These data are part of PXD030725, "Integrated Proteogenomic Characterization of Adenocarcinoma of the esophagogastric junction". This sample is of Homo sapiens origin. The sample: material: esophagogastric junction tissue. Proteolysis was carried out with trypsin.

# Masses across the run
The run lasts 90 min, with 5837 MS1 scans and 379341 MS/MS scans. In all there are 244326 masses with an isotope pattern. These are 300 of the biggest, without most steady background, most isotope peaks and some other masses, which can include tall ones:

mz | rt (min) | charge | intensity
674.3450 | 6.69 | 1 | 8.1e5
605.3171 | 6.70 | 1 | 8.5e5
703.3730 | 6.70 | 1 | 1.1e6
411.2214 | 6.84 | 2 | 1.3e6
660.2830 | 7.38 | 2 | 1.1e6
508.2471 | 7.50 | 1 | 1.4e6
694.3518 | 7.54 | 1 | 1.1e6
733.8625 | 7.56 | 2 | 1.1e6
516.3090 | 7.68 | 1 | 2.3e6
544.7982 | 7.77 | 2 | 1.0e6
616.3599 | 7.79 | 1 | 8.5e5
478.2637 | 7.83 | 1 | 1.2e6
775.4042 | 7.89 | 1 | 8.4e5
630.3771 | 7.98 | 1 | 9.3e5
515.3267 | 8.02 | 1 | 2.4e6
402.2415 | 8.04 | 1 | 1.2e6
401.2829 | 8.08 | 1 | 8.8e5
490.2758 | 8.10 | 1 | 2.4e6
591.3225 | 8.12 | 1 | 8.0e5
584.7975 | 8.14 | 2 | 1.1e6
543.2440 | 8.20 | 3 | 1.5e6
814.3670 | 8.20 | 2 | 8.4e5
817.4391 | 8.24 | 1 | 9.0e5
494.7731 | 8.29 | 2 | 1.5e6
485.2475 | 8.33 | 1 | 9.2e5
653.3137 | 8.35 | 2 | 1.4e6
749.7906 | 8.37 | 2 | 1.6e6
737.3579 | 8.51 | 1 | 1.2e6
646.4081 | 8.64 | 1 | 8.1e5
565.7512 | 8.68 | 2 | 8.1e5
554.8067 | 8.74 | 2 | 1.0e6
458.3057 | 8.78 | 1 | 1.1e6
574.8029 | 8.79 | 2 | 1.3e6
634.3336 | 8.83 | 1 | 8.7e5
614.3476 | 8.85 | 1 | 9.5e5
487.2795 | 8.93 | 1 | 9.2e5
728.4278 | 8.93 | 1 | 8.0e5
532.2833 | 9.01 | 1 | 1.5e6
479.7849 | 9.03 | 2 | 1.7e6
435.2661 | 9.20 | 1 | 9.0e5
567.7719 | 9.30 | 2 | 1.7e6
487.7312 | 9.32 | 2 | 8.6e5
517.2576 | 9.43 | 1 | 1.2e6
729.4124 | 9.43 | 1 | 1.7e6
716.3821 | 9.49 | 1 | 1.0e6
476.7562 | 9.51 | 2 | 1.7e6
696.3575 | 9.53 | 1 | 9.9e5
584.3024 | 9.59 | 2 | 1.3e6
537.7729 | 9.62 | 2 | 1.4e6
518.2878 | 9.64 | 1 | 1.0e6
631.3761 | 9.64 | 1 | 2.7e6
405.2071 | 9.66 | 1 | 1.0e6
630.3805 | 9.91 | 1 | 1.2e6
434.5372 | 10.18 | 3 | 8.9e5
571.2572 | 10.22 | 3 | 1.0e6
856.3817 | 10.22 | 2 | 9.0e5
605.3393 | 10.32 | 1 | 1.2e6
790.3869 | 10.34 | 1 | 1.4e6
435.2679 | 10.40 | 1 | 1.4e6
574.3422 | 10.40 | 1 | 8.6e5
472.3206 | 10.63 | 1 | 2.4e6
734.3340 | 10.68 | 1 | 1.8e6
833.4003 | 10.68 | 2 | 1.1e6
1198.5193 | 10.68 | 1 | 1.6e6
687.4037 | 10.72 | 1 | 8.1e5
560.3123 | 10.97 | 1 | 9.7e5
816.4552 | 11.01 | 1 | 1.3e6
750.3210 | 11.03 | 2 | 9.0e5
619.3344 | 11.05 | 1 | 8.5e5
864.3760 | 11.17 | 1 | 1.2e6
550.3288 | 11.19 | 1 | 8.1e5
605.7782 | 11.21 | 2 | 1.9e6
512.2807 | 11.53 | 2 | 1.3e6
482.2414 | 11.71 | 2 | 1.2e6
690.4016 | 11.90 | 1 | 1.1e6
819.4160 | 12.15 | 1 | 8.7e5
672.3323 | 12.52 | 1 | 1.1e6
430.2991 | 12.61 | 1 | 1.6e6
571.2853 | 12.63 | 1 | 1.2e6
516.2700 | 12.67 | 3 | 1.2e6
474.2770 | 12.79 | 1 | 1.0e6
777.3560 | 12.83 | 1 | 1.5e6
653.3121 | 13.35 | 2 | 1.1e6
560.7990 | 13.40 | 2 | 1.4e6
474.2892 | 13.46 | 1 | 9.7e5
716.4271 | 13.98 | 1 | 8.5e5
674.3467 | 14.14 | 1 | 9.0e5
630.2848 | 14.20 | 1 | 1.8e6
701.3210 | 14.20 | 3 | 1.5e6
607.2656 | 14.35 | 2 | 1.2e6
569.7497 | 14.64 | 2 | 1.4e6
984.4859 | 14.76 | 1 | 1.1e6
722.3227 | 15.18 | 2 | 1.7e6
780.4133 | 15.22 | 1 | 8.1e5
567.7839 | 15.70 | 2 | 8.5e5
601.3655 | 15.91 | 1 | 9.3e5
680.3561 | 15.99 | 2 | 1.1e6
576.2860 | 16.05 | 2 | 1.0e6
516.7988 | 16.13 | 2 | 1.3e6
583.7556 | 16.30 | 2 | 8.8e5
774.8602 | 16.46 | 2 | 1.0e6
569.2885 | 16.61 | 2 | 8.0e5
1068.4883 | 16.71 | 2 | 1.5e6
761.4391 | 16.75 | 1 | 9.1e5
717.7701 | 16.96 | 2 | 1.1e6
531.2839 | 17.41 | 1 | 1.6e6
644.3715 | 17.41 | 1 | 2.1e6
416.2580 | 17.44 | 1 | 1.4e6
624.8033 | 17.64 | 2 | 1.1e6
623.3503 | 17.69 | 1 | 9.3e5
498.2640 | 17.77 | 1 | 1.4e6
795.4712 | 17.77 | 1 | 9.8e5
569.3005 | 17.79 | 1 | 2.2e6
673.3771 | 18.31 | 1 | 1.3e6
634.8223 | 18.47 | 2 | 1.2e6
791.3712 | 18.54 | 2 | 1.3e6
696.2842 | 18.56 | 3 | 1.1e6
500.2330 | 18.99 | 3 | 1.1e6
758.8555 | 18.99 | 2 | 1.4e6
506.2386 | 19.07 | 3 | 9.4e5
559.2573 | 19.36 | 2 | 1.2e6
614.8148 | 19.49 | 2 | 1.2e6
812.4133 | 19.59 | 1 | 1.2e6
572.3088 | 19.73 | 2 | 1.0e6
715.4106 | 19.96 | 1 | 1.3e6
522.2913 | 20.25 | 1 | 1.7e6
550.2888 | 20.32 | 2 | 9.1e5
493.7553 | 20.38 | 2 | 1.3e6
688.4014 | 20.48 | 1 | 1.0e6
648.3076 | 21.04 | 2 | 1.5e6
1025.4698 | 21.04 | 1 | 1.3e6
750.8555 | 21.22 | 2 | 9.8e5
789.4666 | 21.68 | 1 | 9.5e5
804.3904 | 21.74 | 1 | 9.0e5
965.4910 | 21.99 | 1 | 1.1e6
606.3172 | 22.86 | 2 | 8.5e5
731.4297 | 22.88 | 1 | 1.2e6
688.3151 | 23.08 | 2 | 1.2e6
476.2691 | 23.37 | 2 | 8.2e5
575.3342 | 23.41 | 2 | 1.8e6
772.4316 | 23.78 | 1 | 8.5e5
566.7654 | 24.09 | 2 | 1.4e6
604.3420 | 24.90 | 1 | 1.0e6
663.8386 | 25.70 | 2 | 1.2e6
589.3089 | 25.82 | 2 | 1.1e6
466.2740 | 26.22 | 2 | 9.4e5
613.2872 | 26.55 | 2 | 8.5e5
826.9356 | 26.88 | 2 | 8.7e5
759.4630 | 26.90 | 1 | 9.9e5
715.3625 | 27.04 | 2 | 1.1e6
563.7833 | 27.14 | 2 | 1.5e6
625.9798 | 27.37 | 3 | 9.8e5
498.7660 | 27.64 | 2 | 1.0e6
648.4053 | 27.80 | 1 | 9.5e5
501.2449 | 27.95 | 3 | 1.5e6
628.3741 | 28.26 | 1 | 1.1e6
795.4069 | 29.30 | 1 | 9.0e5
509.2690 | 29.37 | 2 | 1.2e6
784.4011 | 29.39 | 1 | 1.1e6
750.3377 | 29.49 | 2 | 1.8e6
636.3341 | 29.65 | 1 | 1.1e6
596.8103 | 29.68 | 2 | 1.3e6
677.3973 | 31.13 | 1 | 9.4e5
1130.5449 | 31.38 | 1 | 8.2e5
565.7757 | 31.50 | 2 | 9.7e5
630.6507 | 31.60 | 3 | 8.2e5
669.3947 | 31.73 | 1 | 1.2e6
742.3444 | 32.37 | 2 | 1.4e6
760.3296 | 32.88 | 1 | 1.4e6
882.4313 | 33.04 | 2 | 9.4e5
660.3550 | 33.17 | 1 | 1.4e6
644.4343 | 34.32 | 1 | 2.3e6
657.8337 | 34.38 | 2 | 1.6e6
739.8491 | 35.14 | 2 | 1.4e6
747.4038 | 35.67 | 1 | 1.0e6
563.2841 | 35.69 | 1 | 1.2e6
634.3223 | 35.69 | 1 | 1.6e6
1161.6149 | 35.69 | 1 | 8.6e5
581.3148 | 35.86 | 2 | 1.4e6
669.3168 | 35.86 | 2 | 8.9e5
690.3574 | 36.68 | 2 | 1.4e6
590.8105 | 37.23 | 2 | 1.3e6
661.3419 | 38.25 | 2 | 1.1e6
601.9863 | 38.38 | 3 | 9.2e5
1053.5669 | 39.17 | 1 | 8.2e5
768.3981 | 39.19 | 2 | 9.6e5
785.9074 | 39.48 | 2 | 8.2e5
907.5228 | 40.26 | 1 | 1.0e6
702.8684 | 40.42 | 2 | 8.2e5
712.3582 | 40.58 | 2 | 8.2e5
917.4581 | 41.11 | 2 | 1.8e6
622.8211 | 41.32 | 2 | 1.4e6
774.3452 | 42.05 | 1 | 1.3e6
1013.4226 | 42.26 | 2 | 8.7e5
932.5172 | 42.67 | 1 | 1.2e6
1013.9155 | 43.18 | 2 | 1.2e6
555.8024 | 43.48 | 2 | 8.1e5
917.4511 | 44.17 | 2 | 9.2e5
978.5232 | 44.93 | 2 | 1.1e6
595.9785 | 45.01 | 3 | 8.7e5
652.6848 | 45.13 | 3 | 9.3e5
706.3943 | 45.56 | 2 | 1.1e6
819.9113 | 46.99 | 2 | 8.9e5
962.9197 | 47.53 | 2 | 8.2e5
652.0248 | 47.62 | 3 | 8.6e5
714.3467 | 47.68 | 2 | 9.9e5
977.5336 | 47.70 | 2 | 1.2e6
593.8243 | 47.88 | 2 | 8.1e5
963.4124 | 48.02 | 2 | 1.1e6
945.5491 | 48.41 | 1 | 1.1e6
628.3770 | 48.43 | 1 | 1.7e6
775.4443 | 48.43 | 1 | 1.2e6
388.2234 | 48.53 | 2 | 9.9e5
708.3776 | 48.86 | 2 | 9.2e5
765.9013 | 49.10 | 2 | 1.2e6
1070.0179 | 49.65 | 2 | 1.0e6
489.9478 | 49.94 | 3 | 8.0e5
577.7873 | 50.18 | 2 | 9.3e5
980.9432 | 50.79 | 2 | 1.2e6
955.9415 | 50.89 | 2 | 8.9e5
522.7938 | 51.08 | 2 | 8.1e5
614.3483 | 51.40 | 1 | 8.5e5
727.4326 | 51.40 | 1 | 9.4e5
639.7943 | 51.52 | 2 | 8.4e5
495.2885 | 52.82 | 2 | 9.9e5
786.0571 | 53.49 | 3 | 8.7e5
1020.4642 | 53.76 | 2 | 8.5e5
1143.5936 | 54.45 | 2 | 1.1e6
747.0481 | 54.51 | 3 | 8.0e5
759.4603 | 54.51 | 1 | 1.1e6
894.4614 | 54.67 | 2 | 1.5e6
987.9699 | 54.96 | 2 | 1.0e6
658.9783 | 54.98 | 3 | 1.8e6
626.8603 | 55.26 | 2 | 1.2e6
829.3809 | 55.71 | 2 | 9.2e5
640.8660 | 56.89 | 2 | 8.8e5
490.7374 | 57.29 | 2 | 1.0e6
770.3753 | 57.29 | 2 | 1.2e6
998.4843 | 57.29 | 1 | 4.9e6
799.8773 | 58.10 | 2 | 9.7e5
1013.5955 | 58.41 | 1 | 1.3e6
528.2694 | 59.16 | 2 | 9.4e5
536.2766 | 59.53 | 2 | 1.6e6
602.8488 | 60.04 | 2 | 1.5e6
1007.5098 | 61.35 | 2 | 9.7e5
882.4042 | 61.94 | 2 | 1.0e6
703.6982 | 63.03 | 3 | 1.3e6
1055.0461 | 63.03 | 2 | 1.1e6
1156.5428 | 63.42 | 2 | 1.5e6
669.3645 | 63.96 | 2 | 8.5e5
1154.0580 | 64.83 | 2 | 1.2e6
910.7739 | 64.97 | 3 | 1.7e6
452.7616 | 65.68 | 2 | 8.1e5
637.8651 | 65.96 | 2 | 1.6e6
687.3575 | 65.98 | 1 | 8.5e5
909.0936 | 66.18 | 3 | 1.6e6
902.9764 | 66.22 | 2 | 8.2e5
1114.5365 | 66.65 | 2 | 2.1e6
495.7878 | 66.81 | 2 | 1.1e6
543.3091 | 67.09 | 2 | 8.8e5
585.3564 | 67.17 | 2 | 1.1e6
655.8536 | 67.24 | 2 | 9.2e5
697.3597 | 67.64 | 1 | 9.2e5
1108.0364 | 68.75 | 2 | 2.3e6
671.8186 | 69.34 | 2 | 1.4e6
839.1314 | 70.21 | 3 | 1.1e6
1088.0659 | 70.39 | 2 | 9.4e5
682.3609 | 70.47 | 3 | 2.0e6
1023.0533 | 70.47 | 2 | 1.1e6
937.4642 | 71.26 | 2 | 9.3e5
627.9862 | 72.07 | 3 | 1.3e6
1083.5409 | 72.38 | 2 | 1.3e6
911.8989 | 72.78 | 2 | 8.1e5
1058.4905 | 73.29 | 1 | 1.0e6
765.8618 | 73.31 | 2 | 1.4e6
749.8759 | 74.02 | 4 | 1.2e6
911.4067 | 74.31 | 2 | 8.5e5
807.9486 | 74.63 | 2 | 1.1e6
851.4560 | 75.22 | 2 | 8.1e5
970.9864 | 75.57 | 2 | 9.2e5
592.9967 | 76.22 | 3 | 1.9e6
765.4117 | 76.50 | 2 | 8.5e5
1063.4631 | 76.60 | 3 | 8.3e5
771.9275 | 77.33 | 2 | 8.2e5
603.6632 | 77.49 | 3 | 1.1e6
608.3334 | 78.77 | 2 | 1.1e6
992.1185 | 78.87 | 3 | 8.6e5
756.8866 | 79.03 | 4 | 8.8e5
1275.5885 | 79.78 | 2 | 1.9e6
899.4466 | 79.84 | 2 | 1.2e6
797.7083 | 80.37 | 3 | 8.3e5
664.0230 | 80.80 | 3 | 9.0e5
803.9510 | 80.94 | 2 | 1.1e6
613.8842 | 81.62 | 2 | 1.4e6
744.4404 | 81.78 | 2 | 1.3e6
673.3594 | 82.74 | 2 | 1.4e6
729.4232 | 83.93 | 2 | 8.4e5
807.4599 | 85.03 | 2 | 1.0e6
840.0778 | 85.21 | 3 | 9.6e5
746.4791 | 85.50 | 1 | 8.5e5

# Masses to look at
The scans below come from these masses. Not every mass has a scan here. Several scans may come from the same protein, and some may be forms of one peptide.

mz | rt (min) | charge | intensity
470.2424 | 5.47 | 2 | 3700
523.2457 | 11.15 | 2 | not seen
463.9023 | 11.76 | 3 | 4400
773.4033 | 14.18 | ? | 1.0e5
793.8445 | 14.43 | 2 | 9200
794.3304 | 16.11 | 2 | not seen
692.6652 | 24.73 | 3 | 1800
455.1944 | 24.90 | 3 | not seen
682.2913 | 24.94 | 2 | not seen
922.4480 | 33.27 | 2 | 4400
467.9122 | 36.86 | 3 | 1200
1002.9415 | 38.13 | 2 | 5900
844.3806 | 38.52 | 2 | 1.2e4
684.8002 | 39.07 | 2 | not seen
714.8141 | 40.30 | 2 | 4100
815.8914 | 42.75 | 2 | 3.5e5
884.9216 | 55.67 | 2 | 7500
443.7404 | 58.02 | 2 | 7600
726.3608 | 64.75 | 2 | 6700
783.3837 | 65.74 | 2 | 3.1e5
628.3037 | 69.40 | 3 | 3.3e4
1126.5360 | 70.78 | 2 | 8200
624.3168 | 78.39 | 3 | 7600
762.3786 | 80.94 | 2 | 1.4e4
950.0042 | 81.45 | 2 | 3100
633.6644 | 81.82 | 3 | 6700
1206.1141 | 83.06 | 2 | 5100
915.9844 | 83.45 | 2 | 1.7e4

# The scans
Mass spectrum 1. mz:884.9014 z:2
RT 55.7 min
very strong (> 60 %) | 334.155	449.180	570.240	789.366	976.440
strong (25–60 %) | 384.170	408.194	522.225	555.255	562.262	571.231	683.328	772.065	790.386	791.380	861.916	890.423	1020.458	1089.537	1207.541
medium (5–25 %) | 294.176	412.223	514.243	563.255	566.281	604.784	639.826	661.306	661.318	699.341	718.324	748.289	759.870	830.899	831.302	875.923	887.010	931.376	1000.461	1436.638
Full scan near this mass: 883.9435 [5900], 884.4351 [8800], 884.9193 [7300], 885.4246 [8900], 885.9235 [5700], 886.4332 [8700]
Best match: FWDLSTETPHFTC[Carbamidomethyl]K (high, 99%)
What each peak is:
334.155 b2
408.194 y3
449.180 b3
555.255 y4
562.262 b4
718.324 y12^2
789.366 y6
890.423 y7
1207.541 y10

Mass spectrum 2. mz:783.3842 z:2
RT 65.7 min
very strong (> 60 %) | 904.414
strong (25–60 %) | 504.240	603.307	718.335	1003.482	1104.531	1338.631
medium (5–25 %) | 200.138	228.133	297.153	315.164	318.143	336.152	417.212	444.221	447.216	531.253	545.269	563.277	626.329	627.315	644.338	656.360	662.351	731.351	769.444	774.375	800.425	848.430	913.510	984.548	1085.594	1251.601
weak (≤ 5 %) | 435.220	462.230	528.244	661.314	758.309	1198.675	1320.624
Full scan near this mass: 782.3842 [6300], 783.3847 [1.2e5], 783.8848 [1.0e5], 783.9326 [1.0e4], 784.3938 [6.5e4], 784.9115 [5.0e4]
Best match: NISFTVWDVGGQDK (high, 99%)
What each peak is:
200.138 a2
228.133 b2
297.153 b3-H2O
315.164 b3
318.143 int SFT-H2O
336.152 int SFT
435.220 int SFTV
444.221 b4-H2O
447.216 y4
462.230 b4
504.240 y5
545.269 b5-H2O
563.277 b5
603.307 y6
644.338 b6-H2O
661.314 y12-NH3^2
662.351 b6
718.335 y7
774.375 precursor-H2O^2
848.430 b7
904.414 y8
1003.482 y9
1104.531 y10
1251.601 y11
1320.624 y12-H2O
1338.631 y12

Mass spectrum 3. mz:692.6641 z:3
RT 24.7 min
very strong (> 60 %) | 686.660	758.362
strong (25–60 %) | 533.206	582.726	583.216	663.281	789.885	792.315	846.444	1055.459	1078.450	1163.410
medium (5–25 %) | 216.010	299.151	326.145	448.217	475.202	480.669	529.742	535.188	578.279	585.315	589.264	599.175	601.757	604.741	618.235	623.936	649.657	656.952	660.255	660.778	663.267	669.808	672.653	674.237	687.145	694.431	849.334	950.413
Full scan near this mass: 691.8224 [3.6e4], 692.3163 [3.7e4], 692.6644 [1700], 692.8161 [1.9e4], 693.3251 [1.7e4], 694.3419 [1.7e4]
Best match: EPVDREPVVC[Carbamidomethyl]HPDLEER (fairly high, 90%)
What each peak is:
299.151 b5^2
448.217 y7^2
686.660 precursor-H2O^3
758.362 y6
1055.459 y8

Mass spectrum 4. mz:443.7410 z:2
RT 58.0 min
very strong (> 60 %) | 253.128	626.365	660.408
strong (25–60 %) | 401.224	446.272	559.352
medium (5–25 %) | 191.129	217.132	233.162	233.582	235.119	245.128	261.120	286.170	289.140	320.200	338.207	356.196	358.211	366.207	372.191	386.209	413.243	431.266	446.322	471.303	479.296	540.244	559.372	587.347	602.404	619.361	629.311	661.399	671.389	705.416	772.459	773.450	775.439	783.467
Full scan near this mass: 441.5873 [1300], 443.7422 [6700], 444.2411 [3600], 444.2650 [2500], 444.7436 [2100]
Best match: YPFILPH (high, 98%)
What each peak is:
235.119 y2-H2O
253.128 y2
261.120 b2
358.211 int PFI
366.207 y3
479.296 y4
626.365 y5

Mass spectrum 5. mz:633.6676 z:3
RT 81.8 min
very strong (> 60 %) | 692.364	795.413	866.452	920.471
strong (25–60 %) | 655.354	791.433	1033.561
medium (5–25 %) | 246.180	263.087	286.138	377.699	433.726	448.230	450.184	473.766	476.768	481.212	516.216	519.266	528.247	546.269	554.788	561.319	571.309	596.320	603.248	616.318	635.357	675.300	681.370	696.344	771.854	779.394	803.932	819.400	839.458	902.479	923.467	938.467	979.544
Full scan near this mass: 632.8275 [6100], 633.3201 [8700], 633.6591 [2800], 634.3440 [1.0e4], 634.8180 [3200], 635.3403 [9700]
Best match: NPHVALYALEVMESVVK (high, 99%)
What each peak is:
246.180 y2
433.726 b8^2
448.230 b4
519.266 b5
554.788 b10^2
561.319 y5
681.370 int PHVALY
692.364 y6
791.433 y7
795.413 b7
866.452 b8
920.471 y8
979.544 b9
1033.561 y9

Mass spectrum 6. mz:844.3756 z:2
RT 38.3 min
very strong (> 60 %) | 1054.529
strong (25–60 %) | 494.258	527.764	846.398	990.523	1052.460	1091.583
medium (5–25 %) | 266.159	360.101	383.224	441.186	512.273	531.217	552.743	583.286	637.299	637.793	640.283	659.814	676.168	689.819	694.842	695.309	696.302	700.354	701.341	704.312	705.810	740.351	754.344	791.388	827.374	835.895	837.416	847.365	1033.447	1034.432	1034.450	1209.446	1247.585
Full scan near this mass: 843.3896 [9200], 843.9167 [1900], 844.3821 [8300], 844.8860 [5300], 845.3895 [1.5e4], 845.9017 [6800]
Best match: EC[Carbamidomethyl]LQHPGGATPVC[Carbamidomethyl]VY (low, 60%)
What each peak is:
441.186 y3
531.217 b4
637.299 y5
695.309 b13-H2O^2
704.312 b13^2
791.388 y7-H2O
1033.447 b10-H2O
1034.432 b10-NH3
1034.450 b10-H2O+i
1247.585 b12

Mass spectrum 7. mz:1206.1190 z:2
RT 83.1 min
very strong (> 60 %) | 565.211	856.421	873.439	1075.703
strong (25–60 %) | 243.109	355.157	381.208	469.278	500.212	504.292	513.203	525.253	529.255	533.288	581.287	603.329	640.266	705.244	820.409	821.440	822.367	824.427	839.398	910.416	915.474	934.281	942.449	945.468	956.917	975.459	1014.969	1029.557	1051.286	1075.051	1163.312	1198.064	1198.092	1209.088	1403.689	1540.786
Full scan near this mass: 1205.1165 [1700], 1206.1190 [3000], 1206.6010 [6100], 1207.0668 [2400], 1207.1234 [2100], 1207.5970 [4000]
Best match: NQLIEQFPGIEPWLNQIM[Oxidation]PK (low, 60%) / TLLC[Carbamidomethyl]LSLTGPHKLEEGEVAMGR (very low, 5%)
More than one peptide fits the precursor and some of the fragments.
What each peak is, taking the likeliest candidate:
243.109 b2
469.278 b4
504.292 y4
581.287 b5-NH3
856.421 b7-NH3
873.439 b7

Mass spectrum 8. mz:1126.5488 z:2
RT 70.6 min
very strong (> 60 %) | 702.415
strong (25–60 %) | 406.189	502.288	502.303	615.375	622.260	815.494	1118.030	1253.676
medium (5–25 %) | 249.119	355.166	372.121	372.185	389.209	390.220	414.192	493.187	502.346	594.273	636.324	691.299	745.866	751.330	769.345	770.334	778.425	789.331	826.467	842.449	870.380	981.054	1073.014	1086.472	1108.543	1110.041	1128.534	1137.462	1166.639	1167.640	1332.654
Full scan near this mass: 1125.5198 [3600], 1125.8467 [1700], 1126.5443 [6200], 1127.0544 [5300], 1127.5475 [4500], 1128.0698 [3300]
Best match: LYESEFETSSTYISILNQK (high, 99%)
What each peak is:
372.185 y3-NH3
389.209 y3
502.303 y4
594.273 a5
615.375 y5
622.260 b5
702.415 y6
751.330 b6-H2O
769.345 b6
815.494 y7
1086.472 b9
1118.030 precursor-NH3^2
1166.639 y10
1167.640 y10+i
1253.676 y11

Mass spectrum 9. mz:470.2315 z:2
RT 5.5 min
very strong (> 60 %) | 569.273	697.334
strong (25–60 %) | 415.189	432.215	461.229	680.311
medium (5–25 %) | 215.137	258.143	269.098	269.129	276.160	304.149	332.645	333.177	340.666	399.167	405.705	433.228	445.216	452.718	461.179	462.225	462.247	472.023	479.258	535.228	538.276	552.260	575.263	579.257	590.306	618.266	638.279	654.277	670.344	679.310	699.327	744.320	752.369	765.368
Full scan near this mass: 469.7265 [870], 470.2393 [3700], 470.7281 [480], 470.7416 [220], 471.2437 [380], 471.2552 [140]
Best match: ELQHQER (fairly high, 90%)
What each peak is:
215.137 a2
340.666 y5-NH3^2
415.189 y3-NH3
432.215 y3
461.229 precursor-H2O^2
552.260 y4-NH3
569.273 y4
680.311 y5-NH3
697.334 y5
765.368 b6

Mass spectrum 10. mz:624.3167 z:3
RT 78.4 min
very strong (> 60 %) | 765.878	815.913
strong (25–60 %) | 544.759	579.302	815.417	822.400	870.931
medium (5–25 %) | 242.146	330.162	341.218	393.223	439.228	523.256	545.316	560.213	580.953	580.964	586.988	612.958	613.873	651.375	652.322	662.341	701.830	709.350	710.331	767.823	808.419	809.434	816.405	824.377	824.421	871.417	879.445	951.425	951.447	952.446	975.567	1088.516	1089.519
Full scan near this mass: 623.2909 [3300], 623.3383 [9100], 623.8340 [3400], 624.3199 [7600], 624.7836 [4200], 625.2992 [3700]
Best match: LQVLDTLHEGWWFAR (high, 99%)
What each peak is:
242.146 b2
341.218 b3
393.223 y3
544.759 y8^2
579.302 y4
709.350 y11^2
765.878 y12^2
815.417 y13^2
815.913 y13^2+i
822.400 y6
870.931 y14-NH3^2
879.445 y14^2
951.447 y7
1088.516 y8
1089.519 y8+i

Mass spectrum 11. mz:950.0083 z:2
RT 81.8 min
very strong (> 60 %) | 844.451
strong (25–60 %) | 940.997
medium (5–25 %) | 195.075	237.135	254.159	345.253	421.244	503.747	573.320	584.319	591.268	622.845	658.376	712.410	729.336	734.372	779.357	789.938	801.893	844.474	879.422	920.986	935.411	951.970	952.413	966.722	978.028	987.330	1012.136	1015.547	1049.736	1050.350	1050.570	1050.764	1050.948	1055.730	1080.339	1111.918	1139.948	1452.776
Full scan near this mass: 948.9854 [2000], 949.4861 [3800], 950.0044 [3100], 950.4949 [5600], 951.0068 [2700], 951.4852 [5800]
Best match: NPHVALYALEVMESVVK (low, 50%) / LSPGETPERSLRLAESR at M+1 (very low, 10%)
More than one peptide fits the precursor and some of the fragments.
What each peak is, taking the likeliest candidate:
195.075 b2-NH3
345.253 y3
734.372 b13^2
844.451 y15^2
940.997 precursor-H2O^2
1015.547 y9-H2O

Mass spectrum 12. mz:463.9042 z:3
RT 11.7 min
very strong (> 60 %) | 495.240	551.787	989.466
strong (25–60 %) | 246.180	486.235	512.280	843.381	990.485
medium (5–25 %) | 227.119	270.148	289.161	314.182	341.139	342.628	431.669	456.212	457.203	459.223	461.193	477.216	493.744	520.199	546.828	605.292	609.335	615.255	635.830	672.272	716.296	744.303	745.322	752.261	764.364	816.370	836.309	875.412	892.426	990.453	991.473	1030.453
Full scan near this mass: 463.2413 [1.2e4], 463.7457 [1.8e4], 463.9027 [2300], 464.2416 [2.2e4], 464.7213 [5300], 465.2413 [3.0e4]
Best match: SSIIPQDHHEVK (high, 99%)
What each peak is:
246.180 y2
486.235 y8-H2O^2
495.240 y8^2
512.280 y4
551.787 y9^2
615.255 int PQDHH
744.303 int PQDHHE
764.364 y6
892.426 y7
989.466 y8

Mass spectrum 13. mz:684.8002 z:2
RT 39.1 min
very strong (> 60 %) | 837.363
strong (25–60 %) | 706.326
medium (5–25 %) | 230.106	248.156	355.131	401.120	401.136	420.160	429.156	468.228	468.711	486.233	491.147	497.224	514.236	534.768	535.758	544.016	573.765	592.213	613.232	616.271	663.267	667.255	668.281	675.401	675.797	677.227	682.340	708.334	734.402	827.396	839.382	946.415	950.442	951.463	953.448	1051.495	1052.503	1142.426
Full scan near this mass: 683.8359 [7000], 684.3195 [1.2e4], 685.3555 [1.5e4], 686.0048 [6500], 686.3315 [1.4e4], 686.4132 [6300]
Best match: GMETIMDDEVTK (fairly high, 90%)
What each peak is:
248.156 y2
514.236 b5-H2O
675.797 precursor-H2O^2
706.326 y6
837.363 y7
950.442 y8
1051.495 y9
1052.503 y9+i

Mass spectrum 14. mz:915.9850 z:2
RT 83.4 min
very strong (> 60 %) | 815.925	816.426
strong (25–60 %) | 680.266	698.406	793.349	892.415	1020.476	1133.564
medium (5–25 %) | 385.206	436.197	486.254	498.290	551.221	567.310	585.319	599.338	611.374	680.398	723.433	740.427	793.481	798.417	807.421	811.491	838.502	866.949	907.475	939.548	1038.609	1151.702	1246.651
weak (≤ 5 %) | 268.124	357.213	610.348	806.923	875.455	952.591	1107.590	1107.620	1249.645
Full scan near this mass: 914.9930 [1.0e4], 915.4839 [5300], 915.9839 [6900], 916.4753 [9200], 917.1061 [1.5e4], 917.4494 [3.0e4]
Best match: VTPSTVLLQVLEDTC[Carbamidomethyl]R (high, 99%)
What each peak is:
357.213 a4
385.206 b4
436.197 y3
486.254 b5
498.290 int PSTVL
551.221 y4
567.310 b6-H2O
585.319 b6
611.374 int PSTVLL
680.266 y5
680.398 b7-H2O
698.406 b7
793.349 y6
793.481 b8-H2O
806.923 y14-H2O^2
811.491 b8
815.925 y14^2
816.426 y14^2+i
892.415 y7
907.475 precursor-NH3^2
939.548 b9
1020.476 y8
1038.609 b10
1133.564 y9
1151.702 b11
1246.651 y10

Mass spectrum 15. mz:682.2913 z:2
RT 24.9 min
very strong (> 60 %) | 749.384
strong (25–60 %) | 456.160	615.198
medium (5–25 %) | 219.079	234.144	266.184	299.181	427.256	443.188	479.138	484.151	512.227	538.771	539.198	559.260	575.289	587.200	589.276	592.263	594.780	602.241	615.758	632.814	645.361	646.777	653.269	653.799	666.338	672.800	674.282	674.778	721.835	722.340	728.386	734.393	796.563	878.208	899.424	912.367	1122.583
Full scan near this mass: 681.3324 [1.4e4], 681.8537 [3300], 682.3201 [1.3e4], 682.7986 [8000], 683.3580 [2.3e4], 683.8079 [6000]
Best match: AC[Carbamidomethyl]DHMPSLMSSK (fairly high, 90%)
What each peak is:
234.144 y2
587.200 a5
615.198 b5
646.777 y11^2
749.384 y7
912.367 b8

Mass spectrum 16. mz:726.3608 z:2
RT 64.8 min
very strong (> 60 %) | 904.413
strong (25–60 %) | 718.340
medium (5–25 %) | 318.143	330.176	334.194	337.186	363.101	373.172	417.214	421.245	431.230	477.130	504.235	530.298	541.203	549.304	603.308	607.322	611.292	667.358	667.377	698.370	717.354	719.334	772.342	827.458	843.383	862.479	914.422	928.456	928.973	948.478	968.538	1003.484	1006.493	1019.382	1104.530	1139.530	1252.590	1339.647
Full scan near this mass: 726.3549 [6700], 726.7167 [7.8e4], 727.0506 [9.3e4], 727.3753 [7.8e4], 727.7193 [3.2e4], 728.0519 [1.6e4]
Against scan 2, this peptide measures about 114.05 Da lighter. The peaks in common include scan 2's y5, y6, y7, y8, y9 and y10.
Best match: ISFTVWDVGGQDK (high, 99%)
What each peak is:
330.176 b3-H2O
373.172 y3-NH3
431.230 b4-H2O
504.235 y5
530.298 b5-H2O
603.308 y6
717.354 precursor-H2O^2
718.340 y7
904.413 y8
948.478 b8
1003.484 y9
1104.530 y10

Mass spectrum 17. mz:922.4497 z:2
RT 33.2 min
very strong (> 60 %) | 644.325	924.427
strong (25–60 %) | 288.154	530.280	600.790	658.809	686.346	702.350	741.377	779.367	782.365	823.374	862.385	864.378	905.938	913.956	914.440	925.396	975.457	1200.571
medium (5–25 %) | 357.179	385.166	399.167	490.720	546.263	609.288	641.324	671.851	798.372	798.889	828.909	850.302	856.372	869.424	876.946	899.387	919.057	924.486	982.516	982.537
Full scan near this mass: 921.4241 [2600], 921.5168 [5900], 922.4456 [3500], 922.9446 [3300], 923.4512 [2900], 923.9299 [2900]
Best match: STVIENPGALC[Carbamidomethyl]SPQSQR (fairly high, 90%)
What each peak is:
288.154 b3
530.280 b5
600.790 y11^2
644.325 b6
702.350 y6
741.377 b7
862.385 y7
869.424 b9
975.457 y8
982.516 b10
1200.571 y11

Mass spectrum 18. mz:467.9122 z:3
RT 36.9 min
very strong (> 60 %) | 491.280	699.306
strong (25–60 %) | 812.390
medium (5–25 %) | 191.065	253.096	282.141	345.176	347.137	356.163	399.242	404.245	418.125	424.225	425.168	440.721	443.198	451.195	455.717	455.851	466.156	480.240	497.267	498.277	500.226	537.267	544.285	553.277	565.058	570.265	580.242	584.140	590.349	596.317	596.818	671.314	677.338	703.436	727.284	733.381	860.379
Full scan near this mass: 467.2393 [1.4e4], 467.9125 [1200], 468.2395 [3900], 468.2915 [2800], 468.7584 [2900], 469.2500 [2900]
Best match: FVHDAEIVSSLGK (fairly high, 90%)
What each peak is:
345.176 int SSLG
404.245 y4
491.280 y5
570.265 b5
590.349 y6
671.314 a6
699.306 b6
703.436 y7
812.390 b7

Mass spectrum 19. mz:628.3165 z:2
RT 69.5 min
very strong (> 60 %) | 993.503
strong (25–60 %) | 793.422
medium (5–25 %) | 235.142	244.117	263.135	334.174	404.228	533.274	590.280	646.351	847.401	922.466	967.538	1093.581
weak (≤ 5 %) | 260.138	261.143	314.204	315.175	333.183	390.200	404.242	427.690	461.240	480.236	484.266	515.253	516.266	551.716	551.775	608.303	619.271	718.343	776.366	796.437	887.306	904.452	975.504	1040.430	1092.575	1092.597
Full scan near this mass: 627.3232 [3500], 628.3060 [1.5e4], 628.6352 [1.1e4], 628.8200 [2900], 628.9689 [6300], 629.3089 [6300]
Best match: YVAEFLEWAK (fairly high, 90%)
What each peak is:
235.142 a2
263.135 b2
334.174 b3
390.200 int EFL
404.228 y3
461.240 int AEFL
515.253 y4-H2O
533.274 y4
646.351 y5
793.422 y6
904.452 y7-H2O
922.466 y7
975.504 y8-H2O
993.503 y8
1092.575 y9

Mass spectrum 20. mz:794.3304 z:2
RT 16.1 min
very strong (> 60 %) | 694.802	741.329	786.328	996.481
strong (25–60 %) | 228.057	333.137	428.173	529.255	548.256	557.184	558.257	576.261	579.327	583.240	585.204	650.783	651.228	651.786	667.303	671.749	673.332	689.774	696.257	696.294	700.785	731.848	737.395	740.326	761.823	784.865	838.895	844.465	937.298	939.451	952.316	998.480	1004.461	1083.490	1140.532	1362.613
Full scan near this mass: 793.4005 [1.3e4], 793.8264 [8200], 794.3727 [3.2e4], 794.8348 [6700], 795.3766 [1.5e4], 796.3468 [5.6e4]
Best match: AESC[Carbamidomethyl]GSGN[Deamidated]STGYQIR (fairly high, 95%)
What each peak is:
579.327 y4
650.783 y12^2
737.395 y6
939.451 y8
952.316 b10
996.481 y9
1083.490 y10
1140.532 y11

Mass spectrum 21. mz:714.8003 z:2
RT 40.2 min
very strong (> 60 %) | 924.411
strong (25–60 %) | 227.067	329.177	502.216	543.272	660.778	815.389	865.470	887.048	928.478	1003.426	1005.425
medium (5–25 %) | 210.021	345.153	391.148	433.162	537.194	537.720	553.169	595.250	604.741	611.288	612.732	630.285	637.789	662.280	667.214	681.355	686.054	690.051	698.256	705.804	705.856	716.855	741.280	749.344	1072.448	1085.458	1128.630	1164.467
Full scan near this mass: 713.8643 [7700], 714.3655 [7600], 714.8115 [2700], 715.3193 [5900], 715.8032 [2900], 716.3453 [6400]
Best match: QDFNPC[Carbamidomethyl]EYDLK (low, 60%)
What each peak is:
227.067 b2-NH3
705.804 precursor-H2O^2
924.411 y7

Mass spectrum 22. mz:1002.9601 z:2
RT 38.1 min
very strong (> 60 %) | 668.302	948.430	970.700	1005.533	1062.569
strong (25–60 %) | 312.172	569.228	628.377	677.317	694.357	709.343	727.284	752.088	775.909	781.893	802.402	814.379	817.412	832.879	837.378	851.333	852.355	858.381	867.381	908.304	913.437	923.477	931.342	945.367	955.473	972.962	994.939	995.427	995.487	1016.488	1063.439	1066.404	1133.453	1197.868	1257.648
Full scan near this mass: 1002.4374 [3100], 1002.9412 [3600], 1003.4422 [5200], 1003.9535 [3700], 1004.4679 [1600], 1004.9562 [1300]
Best match: unassigned

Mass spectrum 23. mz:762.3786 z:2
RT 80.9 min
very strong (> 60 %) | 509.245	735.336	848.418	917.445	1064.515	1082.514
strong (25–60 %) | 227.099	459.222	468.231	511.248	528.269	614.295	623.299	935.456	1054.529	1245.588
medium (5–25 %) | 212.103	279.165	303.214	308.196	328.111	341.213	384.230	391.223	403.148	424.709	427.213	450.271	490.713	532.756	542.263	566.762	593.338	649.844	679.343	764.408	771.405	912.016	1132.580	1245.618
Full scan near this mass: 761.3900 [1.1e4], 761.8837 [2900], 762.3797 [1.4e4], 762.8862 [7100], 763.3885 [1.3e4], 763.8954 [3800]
Best match: SHLGNPELSFYLF (high, 99%)
What each peak is:
212.103 int NP
424.709 b8^2
459.222 b9-H2O^2
468.231 b9^2
509.245 b5
532.756 b10-H2O^2
614.295 b11-H2O^2
623.299 b11^2
735.336 b7
771.405 y6-H2O
848.418 b8
917.445 b9-H2O
935.456 b9
1054.529 a10
1064.515 b10-H2O
1082.514 b10
1245.588 b11

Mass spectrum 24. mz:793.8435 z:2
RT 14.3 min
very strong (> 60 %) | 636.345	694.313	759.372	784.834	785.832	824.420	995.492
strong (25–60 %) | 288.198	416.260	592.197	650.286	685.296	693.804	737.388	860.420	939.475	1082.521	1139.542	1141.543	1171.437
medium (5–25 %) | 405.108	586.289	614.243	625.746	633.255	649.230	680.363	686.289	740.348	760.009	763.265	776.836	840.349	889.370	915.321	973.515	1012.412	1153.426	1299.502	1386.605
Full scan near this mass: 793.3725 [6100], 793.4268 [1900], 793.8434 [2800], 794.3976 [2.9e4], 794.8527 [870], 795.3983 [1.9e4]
Compared with scan 20, the neutral mass is about 0.97 Da lighter. Shared peaks include that scan's y6. Shifted by that mass, divided by the ion's charge: that scan's y9 to 995.492, y10 to 1082.521, y11 to 1139.542, y12^2 to 650.286.
Best match: AESC[Carbamidomethyl]GSGNSTGYQIR (high, 99%)
What each peak is:
288.198 y2
416.260 y3
592.197 b6
636.345 y5
649.230 b7
650.286 y12^2
685.296 y13-NH3^2
693.804 y13^2
737.388 y6
763.265 b8
784.834 precursor-H2O^2
824.420 y7
995.492 y9
1082.521 y10
1139.542 y11
1153.426 b12-H2O
1171.437 b12
1299.502 b13
1386.605 y13

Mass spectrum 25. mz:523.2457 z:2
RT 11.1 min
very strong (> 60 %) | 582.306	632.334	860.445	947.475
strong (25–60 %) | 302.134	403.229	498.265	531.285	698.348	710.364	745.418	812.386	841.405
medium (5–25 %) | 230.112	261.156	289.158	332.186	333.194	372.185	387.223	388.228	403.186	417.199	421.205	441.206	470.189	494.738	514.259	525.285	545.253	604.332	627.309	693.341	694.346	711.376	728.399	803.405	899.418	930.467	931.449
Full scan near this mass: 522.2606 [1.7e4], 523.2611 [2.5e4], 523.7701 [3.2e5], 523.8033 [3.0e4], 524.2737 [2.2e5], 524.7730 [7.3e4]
Best match: GFMQGHVNR (high, 99%)
What each peak is:
289.158 y2
388.228 y3
421.205 y7^2
494.738 y8^2
525.285 y4
582.306 y5
693.341 y6-NH3
710.364 y6
841.405 y7
Probable co-eluting peptide: VSDLTQAANK, 2+, precursor 523.77. Ions: y2 261.156, b3 302.134, y4 403.229, y5 531.285, y6 632.334, y7 745.418, y8 860.445, y9 947.475

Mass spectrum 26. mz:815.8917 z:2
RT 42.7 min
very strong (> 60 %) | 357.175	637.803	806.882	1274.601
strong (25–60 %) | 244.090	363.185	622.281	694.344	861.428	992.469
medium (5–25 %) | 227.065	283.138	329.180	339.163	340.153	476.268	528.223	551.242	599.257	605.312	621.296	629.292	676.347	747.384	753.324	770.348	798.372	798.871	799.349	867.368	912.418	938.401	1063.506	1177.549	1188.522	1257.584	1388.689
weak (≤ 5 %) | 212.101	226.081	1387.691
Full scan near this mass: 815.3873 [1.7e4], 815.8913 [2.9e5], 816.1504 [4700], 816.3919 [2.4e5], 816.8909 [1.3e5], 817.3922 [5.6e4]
Best match: QDLPNAMNAAEITDK (high, 99%)
What each peak is:
212.101 int PN
226.081 b2-H2O
227.065 b2-NH3
244.090 b2
283.138 int PNA
329.180 a3
339.163 b3-H2O
340.153 b3-NH3
357.175 b3
363.185 y3
476.268 y4
528.223 int PNAMN
551.242 b5-NH3
599.257 int PNAMNA
605.312 y5
621.296 b6-H2O
622.281 b6-NH3
629.292 y12-NH3^2
637.803 y12^2
676.347 y6
694.344 y13^2
747.384 y7
753.324 b7-NH3
770.348 b7
806.882 precursor-H2O^2
861.428 y8
867.368 b8-NH3
938.401 b9-NH3
992.469 y9
1063.506 y10
1177.549 y11
1257.584 y12-NH3
1274.601 y12
1387.691 y13
1388.689 y13+i

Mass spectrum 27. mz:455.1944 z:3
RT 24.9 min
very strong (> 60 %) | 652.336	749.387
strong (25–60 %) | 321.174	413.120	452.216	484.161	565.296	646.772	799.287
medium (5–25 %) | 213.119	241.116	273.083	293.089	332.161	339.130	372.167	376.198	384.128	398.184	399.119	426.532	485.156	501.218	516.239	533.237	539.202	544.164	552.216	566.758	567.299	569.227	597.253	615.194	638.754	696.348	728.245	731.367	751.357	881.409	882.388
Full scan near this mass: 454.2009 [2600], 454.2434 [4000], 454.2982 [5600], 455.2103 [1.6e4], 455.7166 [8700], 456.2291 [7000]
The same neutral mass as scan 15, at another charge and at about the same time. The peaks in common include that scan's b5, y7 and y11^2.
Best match: AC[Carbamidomethyl]DHMPSLMSSK (high, 99%)
What each peak is:
321.174 y3
332.161 int SLM
413.120 int C[Carbamidomethyl]DH
452.216 y4
484.161 b4
544.164 int C[Carbamidomethyl]DHM
565.296 y5
566.758 y10^2
615.194 b5
646.772 y11^2
652.336 y6
731.367 y7-H2O
749.387 y7
799.287 b7

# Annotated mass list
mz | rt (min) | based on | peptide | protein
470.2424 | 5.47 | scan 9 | ELQHQER | PLVAP
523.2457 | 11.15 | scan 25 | GFMQGHVNR | DHX36
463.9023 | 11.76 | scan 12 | SSIIPQDHHEVK | DMXL2
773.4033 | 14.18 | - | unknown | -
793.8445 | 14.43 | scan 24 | AESC[Carbamidomethyl]GSGNSTGYQIR | DHX36
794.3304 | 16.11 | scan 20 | AESC[Carbamidomethyl]GSGN[Deamidated]STGYQIR | DHX36
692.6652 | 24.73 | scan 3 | EPVDREPVVC[Carbamidomethyl]HPDLEER | ASPSCR1
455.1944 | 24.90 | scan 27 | AC[Carbamidomethyl]DHMPSLMSSK | PLVAP
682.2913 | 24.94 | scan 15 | AC[Carbamidomethyl]DHMPSLMSSK | PLVAP
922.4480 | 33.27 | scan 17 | STVIENPGALC[Carbamidomethyl]SPQSQR | FRK
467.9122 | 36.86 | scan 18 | FVHDAEIVSSLGK | NLE1
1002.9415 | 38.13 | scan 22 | unknown | -
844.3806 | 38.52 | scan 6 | EC[Carbamidomethyl]LQHPGGATPVC[Carbamidomethyl]VY (uncertain) | ASPSCR1, if the peptide is right
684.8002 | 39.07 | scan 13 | GMETIMDDEVTK | GPAT4
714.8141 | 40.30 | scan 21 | QDFNPC[Carbamidomethyl]EYDLK (uncertain) | ASPSCR1, if the peptide is right
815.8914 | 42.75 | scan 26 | QDLPNAMNAAEITDK | ARF1 (or a close relative)
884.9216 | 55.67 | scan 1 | FWDLSTETPHFTC[Carbamidomethyl]K | NLE1
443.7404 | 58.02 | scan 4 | YPFILPH | MCTS1 (or a close relative)
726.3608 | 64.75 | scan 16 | ISFTVWDVGGQDK | ARF1 (or a close relative)
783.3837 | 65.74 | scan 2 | NISFTVWDVGGQDK | ARF1 (or a close relative)
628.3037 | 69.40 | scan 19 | YVAEFLEWAK | -
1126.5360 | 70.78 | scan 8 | LYESEFETSSTYISILNQK | DMXL2
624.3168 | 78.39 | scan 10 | LQVLDTLHEGWWFAR | FRK
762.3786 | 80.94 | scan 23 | SHLGNPELSFYLF | ASPSCR1
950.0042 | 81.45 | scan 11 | NPHVALYALEVMESVVK (only a guess) | HGS, if the peptide is right
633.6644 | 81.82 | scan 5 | NPHVALYALEVMESVVK | HGS
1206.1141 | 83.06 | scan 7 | NQLIEQFPGIEPWLNQIM[Oxidation]PK (uncertain) | MCTS1, if the peptide is right
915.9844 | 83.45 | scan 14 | VTPSTVLLQVLEDTC[Carbamidomethyl]R | ASPSCR1

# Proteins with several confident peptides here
- Scans 1 and 18: 2 peptides of Notchless protein homolog 1 (NLE1, Q9NVX2). These scans cover residues 63-75 and 140-153 of its 485 residues.
- Scans 2, 16 and 26: 3 peptides of ADP-ribosylation factor 1 (ARF1, P84077). These scans cover residues 60-73 and 128-142 of its 181 residues. Each could also come from a close relative.
- Scans 3, 14 and 23: 3 peptides of Tether containing UBX domain for GLUT4 (ASPSCR1, Q9BZE9). These scans cover residues 26-41, 316-332 and 422-434 of its 553 residues. Scans 6 and 21 may belong here too.
- Scans 8 and 12: 2 peptides of DmX-like protein 2 (DMXL2, Q8TDJ6). These scans cover residues 205-216 and 1757-1775 of its 3036 residues.
- Scans 9, 15 and 27: 2 peptides of Plasmalemma vesicle-associated protein (PLVAP, Q9BX97). These scans cover residues 205-211 and 271-282 of its 442 residues.
- Scans 10 and 17: 2 peptides of Tyrosine-protein kinase FRK (FRK, P42685). These scans cover residues 26-42 and 69-83 of its 505 residues.
- Scans 20, 24 and 25: 2 peptides of ATP-dependent DNA/RNA helicase DHX36 (DHX36, Q9H2U1). These scans cover residues 281-295 and 421-429 of its 1008 residues.